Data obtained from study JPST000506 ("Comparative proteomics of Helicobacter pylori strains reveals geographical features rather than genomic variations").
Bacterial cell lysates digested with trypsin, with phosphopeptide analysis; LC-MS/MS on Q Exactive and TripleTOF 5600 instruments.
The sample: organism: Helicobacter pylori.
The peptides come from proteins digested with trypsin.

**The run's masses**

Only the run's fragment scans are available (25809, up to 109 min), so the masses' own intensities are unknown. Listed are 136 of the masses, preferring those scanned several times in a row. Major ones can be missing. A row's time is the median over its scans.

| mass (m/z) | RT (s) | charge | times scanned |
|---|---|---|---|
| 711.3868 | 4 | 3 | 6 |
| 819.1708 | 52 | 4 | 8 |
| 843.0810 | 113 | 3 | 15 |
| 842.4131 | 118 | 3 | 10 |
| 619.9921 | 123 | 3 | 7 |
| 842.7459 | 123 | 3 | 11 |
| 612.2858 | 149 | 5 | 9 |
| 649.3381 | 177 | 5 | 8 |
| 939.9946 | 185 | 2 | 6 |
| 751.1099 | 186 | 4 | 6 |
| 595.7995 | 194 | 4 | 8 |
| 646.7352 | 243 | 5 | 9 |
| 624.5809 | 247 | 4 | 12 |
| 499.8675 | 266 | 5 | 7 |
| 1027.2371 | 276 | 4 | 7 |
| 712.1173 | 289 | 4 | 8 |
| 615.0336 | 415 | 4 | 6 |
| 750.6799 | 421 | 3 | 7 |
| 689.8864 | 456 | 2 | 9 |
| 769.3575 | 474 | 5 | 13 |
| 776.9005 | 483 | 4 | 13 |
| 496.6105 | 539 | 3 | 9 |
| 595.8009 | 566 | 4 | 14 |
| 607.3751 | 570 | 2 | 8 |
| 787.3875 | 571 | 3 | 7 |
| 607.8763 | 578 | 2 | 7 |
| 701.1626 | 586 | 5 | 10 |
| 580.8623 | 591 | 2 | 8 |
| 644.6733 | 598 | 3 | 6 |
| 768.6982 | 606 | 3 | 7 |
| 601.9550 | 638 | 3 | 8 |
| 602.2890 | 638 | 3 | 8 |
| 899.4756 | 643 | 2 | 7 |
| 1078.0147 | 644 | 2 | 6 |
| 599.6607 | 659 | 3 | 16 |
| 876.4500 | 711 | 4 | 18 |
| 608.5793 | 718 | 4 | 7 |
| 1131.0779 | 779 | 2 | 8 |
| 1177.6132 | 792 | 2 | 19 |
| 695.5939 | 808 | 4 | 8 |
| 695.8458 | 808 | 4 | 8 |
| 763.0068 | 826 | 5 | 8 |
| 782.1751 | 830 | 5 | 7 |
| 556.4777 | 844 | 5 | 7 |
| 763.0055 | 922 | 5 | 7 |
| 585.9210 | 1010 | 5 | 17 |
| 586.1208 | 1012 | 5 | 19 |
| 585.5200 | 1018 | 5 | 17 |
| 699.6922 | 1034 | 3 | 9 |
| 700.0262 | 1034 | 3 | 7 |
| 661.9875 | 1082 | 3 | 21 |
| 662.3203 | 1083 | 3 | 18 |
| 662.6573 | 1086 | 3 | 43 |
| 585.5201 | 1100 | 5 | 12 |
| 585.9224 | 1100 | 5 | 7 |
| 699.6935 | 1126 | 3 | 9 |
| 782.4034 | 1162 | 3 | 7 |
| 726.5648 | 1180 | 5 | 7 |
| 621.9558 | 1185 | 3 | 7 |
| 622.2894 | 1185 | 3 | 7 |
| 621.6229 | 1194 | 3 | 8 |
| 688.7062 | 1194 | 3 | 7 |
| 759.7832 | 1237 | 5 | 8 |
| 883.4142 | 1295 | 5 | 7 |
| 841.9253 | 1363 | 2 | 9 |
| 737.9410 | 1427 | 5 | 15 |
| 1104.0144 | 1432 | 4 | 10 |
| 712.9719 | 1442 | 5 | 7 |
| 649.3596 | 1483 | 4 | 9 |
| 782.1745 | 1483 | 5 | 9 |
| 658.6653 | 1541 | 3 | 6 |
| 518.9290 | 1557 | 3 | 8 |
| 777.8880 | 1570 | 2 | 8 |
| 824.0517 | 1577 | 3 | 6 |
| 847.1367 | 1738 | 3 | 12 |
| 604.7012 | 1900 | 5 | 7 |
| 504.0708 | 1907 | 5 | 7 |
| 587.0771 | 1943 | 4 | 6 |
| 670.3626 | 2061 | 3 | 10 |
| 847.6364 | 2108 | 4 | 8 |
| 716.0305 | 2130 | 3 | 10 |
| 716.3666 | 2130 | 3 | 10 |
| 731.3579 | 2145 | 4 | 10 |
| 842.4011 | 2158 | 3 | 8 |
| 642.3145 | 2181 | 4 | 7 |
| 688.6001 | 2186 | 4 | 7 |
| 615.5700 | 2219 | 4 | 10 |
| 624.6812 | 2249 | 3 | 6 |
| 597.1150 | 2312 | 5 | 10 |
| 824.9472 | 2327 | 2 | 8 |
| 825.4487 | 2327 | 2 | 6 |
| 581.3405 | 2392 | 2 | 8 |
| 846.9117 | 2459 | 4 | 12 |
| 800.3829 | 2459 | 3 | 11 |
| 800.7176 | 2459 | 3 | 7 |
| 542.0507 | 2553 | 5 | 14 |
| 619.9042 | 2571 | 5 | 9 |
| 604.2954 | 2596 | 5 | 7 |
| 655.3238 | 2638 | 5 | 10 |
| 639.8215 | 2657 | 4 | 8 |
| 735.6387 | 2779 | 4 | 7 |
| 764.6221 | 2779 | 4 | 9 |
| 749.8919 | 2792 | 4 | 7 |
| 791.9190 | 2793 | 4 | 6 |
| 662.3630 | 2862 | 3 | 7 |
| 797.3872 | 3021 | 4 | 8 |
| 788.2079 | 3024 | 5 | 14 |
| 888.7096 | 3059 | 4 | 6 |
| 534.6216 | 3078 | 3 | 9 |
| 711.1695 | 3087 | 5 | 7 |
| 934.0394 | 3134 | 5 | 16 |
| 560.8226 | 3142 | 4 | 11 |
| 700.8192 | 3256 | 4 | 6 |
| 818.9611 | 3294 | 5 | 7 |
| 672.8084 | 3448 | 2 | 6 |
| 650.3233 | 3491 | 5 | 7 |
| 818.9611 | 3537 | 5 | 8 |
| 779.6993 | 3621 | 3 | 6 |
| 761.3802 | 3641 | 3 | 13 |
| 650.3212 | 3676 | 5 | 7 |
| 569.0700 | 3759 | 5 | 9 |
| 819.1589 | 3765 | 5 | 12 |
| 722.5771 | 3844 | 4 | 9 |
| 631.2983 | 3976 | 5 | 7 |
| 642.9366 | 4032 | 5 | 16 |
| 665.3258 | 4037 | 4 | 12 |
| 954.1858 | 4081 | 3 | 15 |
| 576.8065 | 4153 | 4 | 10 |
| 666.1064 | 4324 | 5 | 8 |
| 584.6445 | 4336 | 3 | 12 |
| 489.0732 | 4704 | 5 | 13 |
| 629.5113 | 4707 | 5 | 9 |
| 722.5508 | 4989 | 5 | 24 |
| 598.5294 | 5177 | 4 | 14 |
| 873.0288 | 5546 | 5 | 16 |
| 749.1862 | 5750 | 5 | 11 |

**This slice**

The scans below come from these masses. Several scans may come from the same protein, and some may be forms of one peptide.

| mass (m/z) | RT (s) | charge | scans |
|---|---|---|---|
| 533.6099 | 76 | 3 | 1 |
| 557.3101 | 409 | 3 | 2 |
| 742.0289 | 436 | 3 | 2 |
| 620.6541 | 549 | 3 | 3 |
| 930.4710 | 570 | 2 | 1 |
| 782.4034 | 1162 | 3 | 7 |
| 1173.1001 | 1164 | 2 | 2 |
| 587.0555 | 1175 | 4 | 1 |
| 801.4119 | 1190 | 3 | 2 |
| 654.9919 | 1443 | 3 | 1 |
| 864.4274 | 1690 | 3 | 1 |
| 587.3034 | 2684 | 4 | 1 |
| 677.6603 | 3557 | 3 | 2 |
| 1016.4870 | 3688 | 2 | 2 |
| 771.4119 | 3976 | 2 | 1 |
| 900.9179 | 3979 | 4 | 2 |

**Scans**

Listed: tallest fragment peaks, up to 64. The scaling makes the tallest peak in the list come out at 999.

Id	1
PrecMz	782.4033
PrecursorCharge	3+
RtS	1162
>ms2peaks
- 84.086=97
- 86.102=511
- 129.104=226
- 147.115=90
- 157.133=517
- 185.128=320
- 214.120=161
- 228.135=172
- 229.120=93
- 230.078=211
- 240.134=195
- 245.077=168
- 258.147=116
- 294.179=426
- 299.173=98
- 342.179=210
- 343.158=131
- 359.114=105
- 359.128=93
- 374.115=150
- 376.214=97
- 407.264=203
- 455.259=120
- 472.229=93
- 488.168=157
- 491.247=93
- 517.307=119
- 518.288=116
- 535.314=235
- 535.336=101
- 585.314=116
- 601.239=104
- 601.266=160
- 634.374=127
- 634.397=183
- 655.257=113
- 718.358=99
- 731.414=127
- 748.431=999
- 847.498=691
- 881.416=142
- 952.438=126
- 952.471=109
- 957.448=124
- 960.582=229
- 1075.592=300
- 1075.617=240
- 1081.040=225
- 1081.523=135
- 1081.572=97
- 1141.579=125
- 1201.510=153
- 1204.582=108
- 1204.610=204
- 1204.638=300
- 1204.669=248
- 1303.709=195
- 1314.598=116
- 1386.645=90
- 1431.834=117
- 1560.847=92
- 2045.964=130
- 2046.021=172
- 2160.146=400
Interpreted peaks: 147.115 y1 +K, 294.179 y2 +F, 407.264 y3 +I, 535.314 y4 +Q, 634.397 y5 +V, 748.431 y6 +N, 847.498 y7 +V, 960.582 y8 +L, 1075.617 y9 +D, 1204.669 y10 +E, 1303.709 y11 +V, 1431.834 y12 +K, 1560.847 y13 +E, 1081.040 y18^2, 185.128 b2 +AL, 299.173 b3 +N, 1141.579 b10, 129.104 y1-H2O, 518.288 y4-NH3, 731.414 y6-NH3, 655.257 b6-NH3, 157.133 a2, 214.120 internal-VN, 228.135 internal-LN, 229.120 internal-VE, 230.078 internal-ND, 240.134 internal-EK-H2O, 245.077 internal-DE, 258.147 internal-EK, 342.179 internal-NVQ, 343.158 internal-LND, 455.259 internal-NVQI
Candidates:
1. ALNDEELEKVEDLVNVQIFK (confident)

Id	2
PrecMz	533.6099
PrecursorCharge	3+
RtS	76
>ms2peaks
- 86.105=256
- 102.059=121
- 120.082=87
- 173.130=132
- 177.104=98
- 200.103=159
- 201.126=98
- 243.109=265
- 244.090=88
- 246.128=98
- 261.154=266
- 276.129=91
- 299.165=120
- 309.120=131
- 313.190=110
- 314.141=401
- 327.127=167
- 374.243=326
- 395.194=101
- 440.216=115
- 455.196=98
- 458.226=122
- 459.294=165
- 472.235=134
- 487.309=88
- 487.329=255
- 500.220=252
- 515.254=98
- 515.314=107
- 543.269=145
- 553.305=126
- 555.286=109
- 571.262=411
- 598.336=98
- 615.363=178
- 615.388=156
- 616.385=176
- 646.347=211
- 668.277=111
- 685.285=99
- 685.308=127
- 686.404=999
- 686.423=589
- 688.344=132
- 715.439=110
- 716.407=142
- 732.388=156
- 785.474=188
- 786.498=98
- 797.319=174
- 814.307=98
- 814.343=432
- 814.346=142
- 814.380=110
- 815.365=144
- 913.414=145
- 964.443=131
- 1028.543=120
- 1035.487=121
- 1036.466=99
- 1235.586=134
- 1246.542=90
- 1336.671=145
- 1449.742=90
Interpreted peaks: 261.154 y3 +GGK, 374.243 y4 +L, 487.329 y5 +I, 615.388 y6 +Q, 686.423 y7 +A, 785.474 y8 +V, 243.109 b2 +[Carbamidomethyl]-AN, 314.141 b3 +A, 500.220 b4 +W, 571.262 b5 +A, 685.308 b6 +N, 814.346 b7 +E, 913.414 b8 +V, 668.277 b6-NH3, 797.319 b7-NH3, 543.269 a5, 313.190 internal-AQI
Candidates:
1. [Carbamidomethyl]-ANAWANEVAQILGGK (leaning)

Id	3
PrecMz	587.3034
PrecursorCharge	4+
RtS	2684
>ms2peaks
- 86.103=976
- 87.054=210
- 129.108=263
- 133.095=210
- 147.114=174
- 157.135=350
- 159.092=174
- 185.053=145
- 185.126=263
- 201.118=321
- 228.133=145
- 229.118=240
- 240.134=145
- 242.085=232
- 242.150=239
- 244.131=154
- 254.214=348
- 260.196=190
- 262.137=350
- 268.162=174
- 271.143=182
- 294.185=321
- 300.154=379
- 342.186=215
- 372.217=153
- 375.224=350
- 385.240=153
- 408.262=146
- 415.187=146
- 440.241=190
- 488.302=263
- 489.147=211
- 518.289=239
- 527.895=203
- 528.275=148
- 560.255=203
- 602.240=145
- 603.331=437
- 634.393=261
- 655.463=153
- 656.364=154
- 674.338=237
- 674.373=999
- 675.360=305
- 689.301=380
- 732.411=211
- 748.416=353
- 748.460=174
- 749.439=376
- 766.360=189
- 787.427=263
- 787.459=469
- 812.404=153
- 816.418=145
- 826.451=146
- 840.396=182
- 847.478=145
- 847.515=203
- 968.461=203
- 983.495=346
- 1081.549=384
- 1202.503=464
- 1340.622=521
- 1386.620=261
Compared with scan 1, this peptide measures about 1.00 Da heavier. Shared peaks include that scan's b2, y1, y2, y5 and y7. Moved by the same mass, divided by the ion's charge: that scan's y18^2 to 1081.549.
Interpreted peaks: 147.114 y1 +K, 294.185 y2 +F, 268.162 y4^2 +QI, 634.393 y5 +V, 847.515 y7 +VN, 1081.549 y18^2, 185.126 b2 +AL, 300.154 b3 +N[Deamidated], 415.187 b4 +D, 1386.620 b12, 518.289 y4-NH3, 157.135 a2
Candidates:
1. ALN[Deamidated]DEELEKVEDLVNVQIFK (tentative)
2. ALNDEELEKVEDLVNVQIFK picked at isotope +1 (doubtful)
A deamidated peptide is hard to tell from a heavier isotope of the unmodified one.

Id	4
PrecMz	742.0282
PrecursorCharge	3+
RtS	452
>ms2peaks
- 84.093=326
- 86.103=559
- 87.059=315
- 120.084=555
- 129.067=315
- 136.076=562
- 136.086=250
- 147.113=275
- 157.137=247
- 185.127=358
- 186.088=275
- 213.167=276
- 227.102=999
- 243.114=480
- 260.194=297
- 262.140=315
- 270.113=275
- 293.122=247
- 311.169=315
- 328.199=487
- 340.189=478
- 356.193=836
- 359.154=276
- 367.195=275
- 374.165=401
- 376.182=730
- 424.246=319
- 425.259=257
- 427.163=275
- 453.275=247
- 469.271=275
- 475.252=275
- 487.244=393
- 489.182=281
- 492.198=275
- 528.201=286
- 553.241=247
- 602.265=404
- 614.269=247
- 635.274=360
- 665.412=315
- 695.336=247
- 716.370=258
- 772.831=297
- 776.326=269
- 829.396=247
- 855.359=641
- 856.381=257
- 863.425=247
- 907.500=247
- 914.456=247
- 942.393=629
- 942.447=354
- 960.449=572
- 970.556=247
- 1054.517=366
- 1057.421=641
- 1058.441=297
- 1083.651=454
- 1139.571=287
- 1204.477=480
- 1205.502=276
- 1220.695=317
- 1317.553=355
Interpreted peaks: 147.113 y1 +K, 262.140 y2 +D, 376.182 y3 +N, 475.252 y4 +V, 635.274 y5 +C[Carbamidomethyl], 855.359 y7 +GY, 942.393 y8 +S, 1057.421 y9 +D, 1204.477 y10 +F, 1317.553 y11 +L, 129.067 b2 +GA, 356.193 b4 +NL, 469.271 b5 +I, 359.154 y3-NH3, 328.199 a4, 136.076 imm. Y
Candidates:
1. GANLIVLPELFDSGYC[Carbamidomethyl]VNDK (confident)

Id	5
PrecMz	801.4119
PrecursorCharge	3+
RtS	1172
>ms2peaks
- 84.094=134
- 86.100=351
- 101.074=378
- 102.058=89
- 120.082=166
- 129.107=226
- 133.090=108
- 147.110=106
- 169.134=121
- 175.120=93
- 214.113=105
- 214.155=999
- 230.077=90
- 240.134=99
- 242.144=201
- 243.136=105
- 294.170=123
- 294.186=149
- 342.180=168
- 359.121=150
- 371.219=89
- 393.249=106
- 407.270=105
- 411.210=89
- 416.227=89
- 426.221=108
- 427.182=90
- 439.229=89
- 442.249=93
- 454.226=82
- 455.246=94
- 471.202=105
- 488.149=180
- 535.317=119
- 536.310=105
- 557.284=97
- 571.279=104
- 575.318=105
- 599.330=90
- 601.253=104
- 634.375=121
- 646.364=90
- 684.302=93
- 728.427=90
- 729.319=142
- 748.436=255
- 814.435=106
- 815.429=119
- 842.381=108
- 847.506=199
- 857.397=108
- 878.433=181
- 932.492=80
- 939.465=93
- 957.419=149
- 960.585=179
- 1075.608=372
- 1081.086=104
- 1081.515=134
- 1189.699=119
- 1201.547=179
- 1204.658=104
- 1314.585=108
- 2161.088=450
Against scan 1, the neutral mass is about 57.03 Da heavier. The peaks in common include scan 1's y2, y3, y4, y6, y7, y8, y9 and y10.
Interpreted peaks: 147.110 y1 +K, 294.186 y2 +F, 407.270 y3 +I, 535.317 y4 +Q, 748.436 y6 +NV, 847.506 y7 +V, 960.585 y8 +L, 1075.608 y9 +D, 1204.658 y10 +E, 2161.088 y18, 729.319 b6, 842.381 b7 +L, 1081.515 b9-H2O, 214.155 a2, 359.121 internal-NDE, 120.082 imm. F
Candidates:
1. [Carbamidomethyl]-ALNDEELEKVEDLVNVQIFK (leaning)

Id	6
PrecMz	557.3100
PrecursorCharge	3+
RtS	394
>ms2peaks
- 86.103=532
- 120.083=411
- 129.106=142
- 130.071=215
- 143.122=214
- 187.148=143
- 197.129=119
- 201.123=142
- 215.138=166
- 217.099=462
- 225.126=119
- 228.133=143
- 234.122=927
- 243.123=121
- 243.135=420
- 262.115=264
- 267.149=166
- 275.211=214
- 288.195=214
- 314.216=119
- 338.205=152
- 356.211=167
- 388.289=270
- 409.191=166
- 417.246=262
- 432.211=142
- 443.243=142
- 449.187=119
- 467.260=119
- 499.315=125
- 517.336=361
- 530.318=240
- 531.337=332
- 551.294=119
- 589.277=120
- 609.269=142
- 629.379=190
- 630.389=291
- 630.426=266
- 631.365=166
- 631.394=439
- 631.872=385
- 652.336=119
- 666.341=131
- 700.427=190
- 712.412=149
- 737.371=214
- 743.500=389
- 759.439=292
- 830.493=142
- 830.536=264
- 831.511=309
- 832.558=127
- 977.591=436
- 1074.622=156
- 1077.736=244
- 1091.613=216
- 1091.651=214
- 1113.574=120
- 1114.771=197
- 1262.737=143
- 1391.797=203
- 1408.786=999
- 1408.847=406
Interpreted peaks: 275.211 y2 +KK, 388.289 y3 +I, 517.336 y4 +E, 630.426 y5 +L, 743.500 y6 +L, 830.536 y7 +S, 977.591 y8 +F, 1091.651 y9 +N, 1408.847 y12 +FGL, 262.115 b2 +NF, 409.191 b3 +F, 499.315 y4-H2O, 1074.622 y9-NH3, 1391.797 y12-NH3, 449.187 b4-NH3, 234.122 a2, 120.083 imm. F
Candidates:
1. NFFGLNFSLLEIKK (confident)

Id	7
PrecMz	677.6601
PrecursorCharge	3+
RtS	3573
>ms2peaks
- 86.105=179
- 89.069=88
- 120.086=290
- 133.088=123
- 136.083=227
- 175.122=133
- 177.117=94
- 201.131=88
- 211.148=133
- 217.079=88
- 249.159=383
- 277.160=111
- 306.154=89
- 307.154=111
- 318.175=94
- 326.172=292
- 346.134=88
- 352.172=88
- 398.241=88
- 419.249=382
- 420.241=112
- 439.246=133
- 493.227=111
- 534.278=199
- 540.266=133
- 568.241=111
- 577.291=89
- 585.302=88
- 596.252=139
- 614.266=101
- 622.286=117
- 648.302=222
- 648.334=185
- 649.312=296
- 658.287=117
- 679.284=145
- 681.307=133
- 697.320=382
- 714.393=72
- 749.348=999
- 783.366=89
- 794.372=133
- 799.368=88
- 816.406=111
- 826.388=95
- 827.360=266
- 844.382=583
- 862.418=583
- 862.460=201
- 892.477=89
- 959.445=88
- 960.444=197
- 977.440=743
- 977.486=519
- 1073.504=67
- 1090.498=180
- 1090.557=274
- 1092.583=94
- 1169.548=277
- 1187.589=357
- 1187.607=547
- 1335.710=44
Interpreted peaks: 175.122 y1 +R, 419.249 y3 +ML, 534.278 y4 +D, 648.302 y5 +N, 749.348 y6 +T, 862.460 y7 +L, 977.486 y8 +D, 1090.557 y9 +L, 1187.607 y10 +P, 959.445 y16^2, 277.160 b2 +LY, 493.227 b4 +DT, 697.320 b6 +FG, 844.382 b7 +F, 1169.548 b10 +PLD, 960.444 y8-NH3, 585.302 y10-H2O^2, 622.286 b5-H2O, 826.388 b7-H2O, 249.159 a2, 326.172 internal-PLD
Candidates:
1. LYDTFGFPLDLTNDMLR (confident)

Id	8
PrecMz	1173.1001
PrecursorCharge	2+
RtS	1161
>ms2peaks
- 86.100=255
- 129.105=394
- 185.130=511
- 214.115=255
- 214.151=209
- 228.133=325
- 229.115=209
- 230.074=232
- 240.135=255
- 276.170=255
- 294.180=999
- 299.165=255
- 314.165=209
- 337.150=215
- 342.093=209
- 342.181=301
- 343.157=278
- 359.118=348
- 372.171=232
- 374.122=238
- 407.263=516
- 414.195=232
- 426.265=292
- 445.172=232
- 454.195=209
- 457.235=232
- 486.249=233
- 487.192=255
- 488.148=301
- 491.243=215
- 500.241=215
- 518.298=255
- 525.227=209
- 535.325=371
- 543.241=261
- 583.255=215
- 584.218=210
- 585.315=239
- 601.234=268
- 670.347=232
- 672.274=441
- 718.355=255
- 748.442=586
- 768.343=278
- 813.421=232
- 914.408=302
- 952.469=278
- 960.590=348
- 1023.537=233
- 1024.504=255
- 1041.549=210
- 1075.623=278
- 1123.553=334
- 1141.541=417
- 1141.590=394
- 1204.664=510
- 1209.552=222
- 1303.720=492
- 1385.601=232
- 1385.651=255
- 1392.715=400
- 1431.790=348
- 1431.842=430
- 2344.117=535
Same neutral mass as scan 1, at another charge and at about the same time. The peaks in common include scan 1's y3, y4, y6, y8, y9, y10, y11 and y12.
Interpreted peaks: 294.180 y2 +FK, 407.263 y3 +I, 535.325 y4 +Q, 748.442 y6 +NV, 960.590 y8 +LV, 1075.623 y9 +D, 1204.664 y10 +E, 1303.720 y11 +V, 1431.842 y12 +K, 185.130 b2 +AL, 299.165 b3 +N, 414.195 b4 +D, 543.241 b5 +E, 672.274 b6 +E, 914.408 b8 +LE, 1141.590 b10 +KV, 1385.651 b12 +ED, 276.170 y2-H2O, 518.298 y4-NH3, 525.227 b5-H2O, 768.343 b7-NH3, 1024.504 b9-H2O, 1123.553 b10-H2O, 228.133 internal-LN, 359.118 internal-NDE, 374.122 internal-DEE
Candidates:
1. ALNDEELEKVEDLVNVQIFK (confident)

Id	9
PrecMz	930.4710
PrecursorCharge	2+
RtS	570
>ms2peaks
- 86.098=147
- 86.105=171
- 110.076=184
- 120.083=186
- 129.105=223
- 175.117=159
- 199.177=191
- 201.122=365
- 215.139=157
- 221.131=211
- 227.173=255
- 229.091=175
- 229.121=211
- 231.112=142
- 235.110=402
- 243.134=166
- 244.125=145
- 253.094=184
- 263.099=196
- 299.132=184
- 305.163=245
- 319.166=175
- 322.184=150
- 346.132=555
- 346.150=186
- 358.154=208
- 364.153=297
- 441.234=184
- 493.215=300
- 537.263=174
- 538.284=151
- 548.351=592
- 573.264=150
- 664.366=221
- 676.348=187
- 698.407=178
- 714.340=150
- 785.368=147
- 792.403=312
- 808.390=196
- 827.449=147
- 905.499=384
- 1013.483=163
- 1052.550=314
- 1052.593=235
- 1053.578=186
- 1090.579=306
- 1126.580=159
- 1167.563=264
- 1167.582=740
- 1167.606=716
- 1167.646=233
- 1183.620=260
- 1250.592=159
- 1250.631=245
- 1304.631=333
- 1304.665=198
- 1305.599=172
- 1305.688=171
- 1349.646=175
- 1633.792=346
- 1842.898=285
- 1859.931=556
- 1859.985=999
Interpreted peaks: 175.117 y1 +R, 322.184 y2 +F, 548.351 y4 +LI, 905.499 y7 +LED, 1052.593 y8 +F, 1167.606 y9 +D, 1304.665 y10 +H, 1633.792 y13 +NNT, 227.173 b2 +LL, 808.390 b7, 305.163 y2-NH3, 538.284 b5-H2O, 676.348 b6-NH3, 199.177 a2, 86.098 imm. L/I, 120.083 imm. F
Candidates:
1. LLNNTHDFLEDLIFR (confident)

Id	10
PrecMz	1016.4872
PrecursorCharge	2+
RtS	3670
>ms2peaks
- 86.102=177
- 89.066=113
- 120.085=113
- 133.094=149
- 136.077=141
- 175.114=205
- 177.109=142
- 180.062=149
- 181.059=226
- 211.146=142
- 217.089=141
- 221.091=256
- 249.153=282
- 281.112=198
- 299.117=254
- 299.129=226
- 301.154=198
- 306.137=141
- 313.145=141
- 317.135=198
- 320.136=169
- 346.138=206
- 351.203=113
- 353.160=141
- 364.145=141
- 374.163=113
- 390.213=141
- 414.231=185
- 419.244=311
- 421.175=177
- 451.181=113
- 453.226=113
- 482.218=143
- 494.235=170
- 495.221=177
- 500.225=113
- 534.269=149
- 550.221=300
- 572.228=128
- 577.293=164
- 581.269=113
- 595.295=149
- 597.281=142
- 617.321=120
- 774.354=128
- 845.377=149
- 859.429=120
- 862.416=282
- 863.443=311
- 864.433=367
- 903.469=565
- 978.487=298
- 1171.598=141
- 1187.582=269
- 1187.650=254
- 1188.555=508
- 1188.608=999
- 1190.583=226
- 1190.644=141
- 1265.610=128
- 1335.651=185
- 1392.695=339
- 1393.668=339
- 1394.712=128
Against scan 7, the neutral mass is about 1.00 Da heavier. Shared peaks include that scan's y3 and y4. Shifted by that mass: that scan's y7 to 863.443, y10 to 1188.608.
Interpreted peaks: 419.244 y3 +MLR, 534.269 y4 +D, 863.443 y7 +LTN[Deamidated], 1188.608 y10 +PLD, 1335.651 y11 +F, 1392.695 y12 +G, 136.077 imm. Y
Candidates:
1. LYDTFGFPLDLTN[Deamidated]DMLR (tentative)

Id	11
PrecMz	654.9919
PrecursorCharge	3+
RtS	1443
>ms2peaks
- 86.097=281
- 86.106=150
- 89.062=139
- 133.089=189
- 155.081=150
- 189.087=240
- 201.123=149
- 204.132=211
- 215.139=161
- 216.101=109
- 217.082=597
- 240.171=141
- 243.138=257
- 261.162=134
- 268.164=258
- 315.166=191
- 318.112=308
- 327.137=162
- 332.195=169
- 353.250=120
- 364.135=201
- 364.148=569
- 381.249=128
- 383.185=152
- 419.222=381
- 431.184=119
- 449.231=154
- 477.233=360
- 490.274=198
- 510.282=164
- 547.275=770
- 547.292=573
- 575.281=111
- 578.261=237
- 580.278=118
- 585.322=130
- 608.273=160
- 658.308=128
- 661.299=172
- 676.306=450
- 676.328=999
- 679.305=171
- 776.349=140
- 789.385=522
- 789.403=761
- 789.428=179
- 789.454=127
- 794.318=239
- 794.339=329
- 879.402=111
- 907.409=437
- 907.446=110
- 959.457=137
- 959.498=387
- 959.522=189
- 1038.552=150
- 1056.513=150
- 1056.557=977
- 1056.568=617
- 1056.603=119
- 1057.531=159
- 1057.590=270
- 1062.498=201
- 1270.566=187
Interpreted peaks: 204.132 y2 +GK, 332.195 y3 +Q, 419.222 y4 +S, 547.292 y6 +GA, 676.328 y7 +E, 789.403 y8 +I, 959.522 y10 +GI, 1056.568 y11 +P, 585.322 y12^2 +I, 217.082 b2 +SE, 364.148 b3 +F, 477.233 b4 +L, 608.273 b5 +M, 679.305 b6 +A, 794.339 b7 +D, 907.409 b8 +I, 315.166 y3-NH3, 658.308 y7-H2O, 1038.552 y11-H2O, 661.299 b6-H2O, 189.087 a2, 580.278 a5, 155.081 internal-PG, 268.164 internal-IPG, 318.112 internal-MAD, 381.249 internal-IPGI, 86.097 imm. L/I
Candidates:
1. SEFLMADIPGIIEGASQGK (confident)

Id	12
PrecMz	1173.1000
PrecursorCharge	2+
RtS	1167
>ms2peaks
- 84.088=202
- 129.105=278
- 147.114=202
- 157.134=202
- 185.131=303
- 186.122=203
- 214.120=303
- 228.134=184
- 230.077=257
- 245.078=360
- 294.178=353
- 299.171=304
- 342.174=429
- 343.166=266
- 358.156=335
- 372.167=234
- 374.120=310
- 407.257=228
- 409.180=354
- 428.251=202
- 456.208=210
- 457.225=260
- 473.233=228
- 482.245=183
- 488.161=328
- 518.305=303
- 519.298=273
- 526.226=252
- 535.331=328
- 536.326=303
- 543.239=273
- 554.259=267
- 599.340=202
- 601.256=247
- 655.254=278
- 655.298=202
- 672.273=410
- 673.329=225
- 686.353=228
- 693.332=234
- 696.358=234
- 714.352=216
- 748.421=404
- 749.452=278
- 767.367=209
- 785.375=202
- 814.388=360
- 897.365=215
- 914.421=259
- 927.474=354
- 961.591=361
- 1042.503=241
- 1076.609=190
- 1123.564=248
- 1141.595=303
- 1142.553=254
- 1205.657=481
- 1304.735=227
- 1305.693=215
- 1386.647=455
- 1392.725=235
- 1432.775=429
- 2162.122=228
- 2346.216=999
Same precursor as scan 8 and at about the same time. Recurring here: scan 8's b2, b3, b5, b6, b8, b10, y2 and y4.
Interpreted peaks: 147.114 y1 +K, 294.178 y2 +F, 535.331 y4 +QI, 748.421 y6 +NV, 185.131 b2 +AL, 299.171 b3 +N, 543.239 b5 +DE, 672.273 b6 +E, 785.375 b7 +L, 914.421 b8 +E, 1042.503 b9 +K, 1141.595 b10 +V, 693.332 b12^2 +ED, 129.105 y1-H2O, 518.305 y4-NH3, 526.226 b5-NH3, 655.254 b6-NH3, 767.367 b7-H2O, 1123.564 b10-H2O, 157.134 a2, 343.166 internal-LND
Candidates:
1. ALNDEELEKVEDLVNVQIFK (confident)

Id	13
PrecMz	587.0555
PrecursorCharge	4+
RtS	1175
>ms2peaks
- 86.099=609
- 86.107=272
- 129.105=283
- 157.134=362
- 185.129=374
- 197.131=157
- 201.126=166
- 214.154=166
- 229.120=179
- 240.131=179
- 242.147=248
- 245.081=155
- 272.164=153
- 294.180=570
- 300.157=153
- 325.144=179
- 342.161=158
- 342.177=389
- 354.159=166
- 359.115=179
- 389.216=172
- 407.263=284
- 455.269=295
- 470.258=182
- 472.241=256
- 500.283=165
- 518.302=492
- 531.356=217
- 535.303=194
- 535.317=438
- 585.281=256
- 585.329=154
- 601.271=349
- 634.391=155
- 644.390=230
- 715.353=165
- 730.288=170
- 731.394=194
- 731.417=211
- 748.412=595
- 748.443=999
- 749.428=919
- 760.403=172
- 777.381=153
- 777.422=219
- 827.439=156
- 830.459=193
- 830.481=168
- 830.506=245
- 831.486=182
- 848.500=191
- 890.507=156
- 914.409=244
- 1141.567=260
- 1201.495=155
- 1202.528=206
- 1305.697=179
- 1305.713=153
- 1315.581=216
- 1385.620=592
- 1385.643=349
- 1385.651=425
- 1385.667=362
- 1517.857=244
The same neutral mass as scan 1, in a different charge state and at about the same time. Shared peaks include scan 1's b2, b10, y2, y3, y4, y5 and y6.
Interpreted peaks: 294.180 y2 +FK, 407.263 y3 +I, 535.317 y4 +Q, 634.391 y5 +V, 748.443 y6 +N, 185.129 b2 +AL, 914.409 b8, 1141.567 b10 +KV, 1385.643 b12 +ED, 518.302 y4-NH3, 731.417 y6-NH3, 830.481 y7-NH3, 157.134 a2, 342.177 internal-NVQ, 389.216 internal-QIF, 472.241 internal-KVED, 86.099 imm. L/I
Candidates:
1. ALNDEELEKVEDLVNVQIFK (fairly confident)

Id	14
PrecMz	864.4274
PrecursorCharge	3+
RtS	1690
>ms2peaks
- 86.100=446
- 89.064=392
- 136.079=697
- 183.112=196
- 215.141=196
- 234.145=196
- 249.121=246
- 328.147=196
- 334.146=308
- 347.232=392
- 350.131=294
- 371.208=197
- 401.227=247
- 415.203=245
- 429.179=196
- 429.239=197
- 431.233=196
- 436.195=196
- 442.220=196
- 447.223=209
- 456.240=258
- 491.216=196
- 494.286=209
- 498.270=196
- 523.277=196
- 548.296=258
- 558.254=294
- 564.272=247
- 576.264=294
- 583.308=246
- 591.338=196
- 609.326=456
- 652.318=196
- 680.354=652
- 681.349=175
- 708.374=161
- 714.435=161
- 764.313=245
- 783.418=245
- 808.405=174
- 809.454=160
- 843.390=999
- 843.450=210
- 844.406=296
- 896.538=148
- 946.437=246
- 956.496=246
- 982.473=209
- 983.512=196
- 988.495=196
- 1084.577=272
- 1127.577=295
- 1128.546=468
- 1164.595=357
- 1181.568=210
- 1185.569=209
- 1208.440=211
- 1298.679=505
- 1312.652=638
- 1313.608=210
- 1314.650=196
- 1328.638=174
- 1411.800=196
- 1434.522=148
Interpreted peaks: 234.145 y2 +SK, 347.232 y3 +L, 609.326 y5 +DF, 680.354 y6 +A, 956.496 y8 +IY, 1127.577 y10 +GN, 1312.652 y12 +GQ, 431.233 b4, 447.223 internal-ADFL, 491.216 internal-YPTE, 576.264 internal-PTETF, 136.079 imm. Y
Candidates:
1. GIYPTETFVTAVGQGNIYADFLSK (fairly confident)

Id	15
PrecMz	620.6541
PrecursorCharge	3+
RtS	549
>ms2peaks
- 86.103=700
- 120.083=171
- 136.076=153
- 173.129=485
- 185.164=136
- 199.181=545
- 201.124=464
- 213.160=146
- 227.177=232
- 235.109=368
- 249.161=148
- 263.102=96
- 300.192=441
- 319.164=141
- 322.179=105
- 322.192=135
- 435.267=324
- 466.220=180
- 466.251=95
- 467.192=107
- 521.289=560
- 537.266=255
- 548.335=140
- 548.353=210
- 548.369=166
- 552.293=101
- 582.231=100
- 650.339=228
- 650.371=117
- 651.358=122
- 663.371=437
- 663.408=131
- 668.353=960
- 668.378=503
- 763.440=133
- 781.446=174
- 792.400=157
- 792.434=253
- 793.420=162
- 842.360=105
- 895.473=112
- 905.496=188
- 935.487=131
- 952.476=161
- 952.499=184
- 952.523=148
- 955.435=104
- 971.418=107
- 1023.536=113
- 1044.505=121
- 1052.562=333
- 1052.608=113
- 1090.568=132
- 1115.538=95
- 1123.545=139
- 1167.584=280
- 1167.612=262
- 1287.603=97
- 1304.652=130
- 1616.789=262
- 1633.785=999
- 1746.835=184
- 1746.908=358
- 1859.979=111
Same neutral mass as scan 9, in a different charge state and at about the same time. The peaks in common include scan 9's b2, y2, y4, y7, y9, y10 and y13.
Interpreted peaks: 322.192 y2 +FR, 435.267 y3 +I, 548.353 y4 +L, 663.371 y5 +D, 792.434 y6 +E, 905.496 y7 +L, 1052.562 y8 +F, 1167.612 y9 +D, 1304.652 y10 +H, 1633.785 y13 +NNT, 1746.908 y14 +L, 227.177 b2 +LL, 1616.789 y13-NH3, 199.181 a2, 120.083 imm. F
Candidates:
1. LLNNTHDFLEDLIFR (confident)
Apparently also in the isolation window: SLVIYPFHLGVTEAGNLFSSSIK (4+), giving 201.124 b2, 300.192 b3, 521.289 y5, 668.353 y6, 781.446 y7, 952.499 y9, 1023.536 y10

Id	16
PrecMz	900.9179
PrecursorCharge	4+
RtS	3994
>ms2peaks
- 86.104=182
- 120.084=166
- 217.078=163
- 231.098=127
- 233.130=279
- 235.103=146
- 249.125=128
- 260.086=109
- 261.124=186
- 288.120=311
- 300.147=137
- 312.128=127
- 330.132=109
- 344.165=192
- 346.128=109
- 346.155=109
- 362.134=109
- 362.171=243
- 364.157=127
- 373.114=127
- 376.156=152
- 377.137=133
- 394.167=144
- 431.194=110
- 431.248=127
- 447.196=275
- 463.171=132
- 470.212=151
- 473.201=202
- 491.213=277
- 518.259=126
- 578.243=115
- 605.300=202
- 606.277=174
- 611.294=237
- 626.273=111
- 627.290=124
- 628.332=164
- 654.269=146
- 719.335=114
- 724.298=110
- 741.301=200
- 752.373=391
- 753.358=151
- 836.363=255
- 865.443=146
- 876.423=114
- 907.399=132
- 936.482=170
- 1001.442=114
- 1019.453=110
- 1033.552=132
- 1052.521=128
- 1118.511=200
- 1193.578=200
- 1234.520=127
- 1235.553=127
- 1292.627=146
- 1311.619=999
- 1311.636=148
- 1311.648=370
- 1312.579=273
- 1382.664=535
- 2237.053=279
Interpreted peaks: no assignments
Candidates: not identified

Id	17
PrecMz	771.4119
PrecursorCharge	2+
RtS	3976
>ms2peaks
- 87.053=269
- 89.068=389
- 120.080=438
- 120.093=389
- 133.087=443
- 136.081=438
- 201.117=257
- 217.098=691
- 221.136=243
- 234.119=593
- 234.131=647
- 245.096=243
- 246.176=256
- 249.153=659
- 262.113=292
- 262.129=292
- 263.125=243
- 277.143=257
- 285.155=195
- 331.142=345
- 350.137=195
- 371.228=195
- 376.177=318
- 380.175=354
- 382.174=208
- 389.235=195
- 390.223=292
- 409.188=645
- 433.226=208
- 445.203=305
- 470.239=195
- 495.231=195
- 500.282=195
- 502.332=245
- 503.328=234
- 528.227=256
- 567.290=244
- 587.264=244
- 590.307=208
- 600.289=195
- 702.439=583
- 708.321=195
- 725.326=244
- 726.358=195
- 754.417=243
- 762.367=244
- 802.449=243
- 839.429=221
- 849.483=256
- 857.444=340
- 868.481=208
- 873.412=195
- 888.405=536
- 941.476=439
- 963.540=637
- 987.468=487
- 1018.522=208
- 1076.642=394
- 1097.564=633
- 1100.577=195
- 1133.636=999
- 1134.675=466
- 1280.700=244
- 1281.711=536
Relative to scan 6, the neutral mass is about 128.10 Da lighter. Recurring here: that scan's b2 and b3. Moved by the same mass: scan 6's y4 to 389.235 (y3 here), y5 to 502.332 (y4 here), y7 to 702.439 (y6 here), y9 to 963.540 (y8 here).
Interpreted peaks: 389.235 y3 +EIK, 502.332 y4 +L, 702.439 y6 +SL, 963.540 y8 +NF, 1076.642 y9 +L, 1133.636 y10 +G, 1280.700 y11 +F, 262.113 b2 +NF, 409.188 b3 +F, 371.228 y3-H2O, 245.096 b2-NH3, 87.053 a1, 234.119 a2, 285.155 internal-GLN, 120.080 imm. F
Candidates:
1. NFFGLNFSLLEIK (confident)

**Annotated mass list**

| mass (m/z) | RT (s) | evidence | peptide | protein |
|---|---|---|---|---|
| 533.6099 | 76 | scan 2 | [Carbamidomethyl]-ANAWANEVAQILGGK (uncertain) | a variant or close relative of alaS, if the peptide is right |
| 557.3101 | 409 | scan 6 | NFFGLNFSLLEIKK | alaS |
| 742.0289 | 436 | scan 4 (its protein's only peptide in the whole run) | GANLIVLPELFDSGYC[Carbamidomethyl]VNDK | N-carbomoyl-D-amino acid amidohydrolase (A0AB36S2A6) (rests on one peptide) |
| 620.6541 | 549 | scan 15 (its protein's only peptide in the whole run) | LLNNTHDFLEDLIFR | cagM (rests on one peptide) |
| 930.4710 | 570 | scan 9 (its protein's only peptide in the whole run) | LLNNTHDFLEDLIFR | cagM (rests on one peptide) |
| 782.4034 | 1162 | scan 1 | ALNDEELEKVEDLVNVQIFK | a variant or close relative of alaS |
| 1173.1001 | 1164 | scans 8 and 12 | ALNDEELEKVEDLVNVQIFK | a variant or close relative of alaS |
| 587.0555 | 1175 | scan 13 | ALNDEELEKVEDLVNVQIFK | a variant or close relative of alaS |
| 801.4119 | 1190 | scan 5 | [Carbamidomethyl]-ALNDEELEKVEDLVNVQIFK (uncertain) | a variant or close relative of alaS, if the peptide is right |
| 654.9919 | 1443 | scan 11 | SEFLMADIPGIIEGASQGK | a variant or close relative of obgE |
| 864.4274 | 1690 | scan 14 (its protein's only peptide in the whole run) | GIYPTETFVTAVGQGNIYADFLSK | hofB (rests on one peptide) |
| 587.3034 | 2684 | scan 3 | ALN[Deamidated]DEELEKVEDLVNVQIFK (uncertain) | a variant or close relative of alaS, if the peptide is right |
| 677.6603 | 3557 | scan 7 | LYDTFGFPLDLTNDMLR | alaS |
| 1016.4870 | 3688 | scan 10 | LYDTFGFPLDLTN[Deamidated]DMLR (uncertain) | alaS, if the peptide is right |
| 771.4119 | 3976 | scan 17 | NFFGLNFSLLEIK | alaS |
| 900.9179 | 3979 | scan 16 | not assigned | - |

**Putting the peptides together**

- Scans 1, 6, 7, 8, 12, 13 and 17: 4 peptides of Alanine--tRNA ligase (alaS, P56452) or of its close relatives. Scans 2, 3, 5 and 10 may belong here too.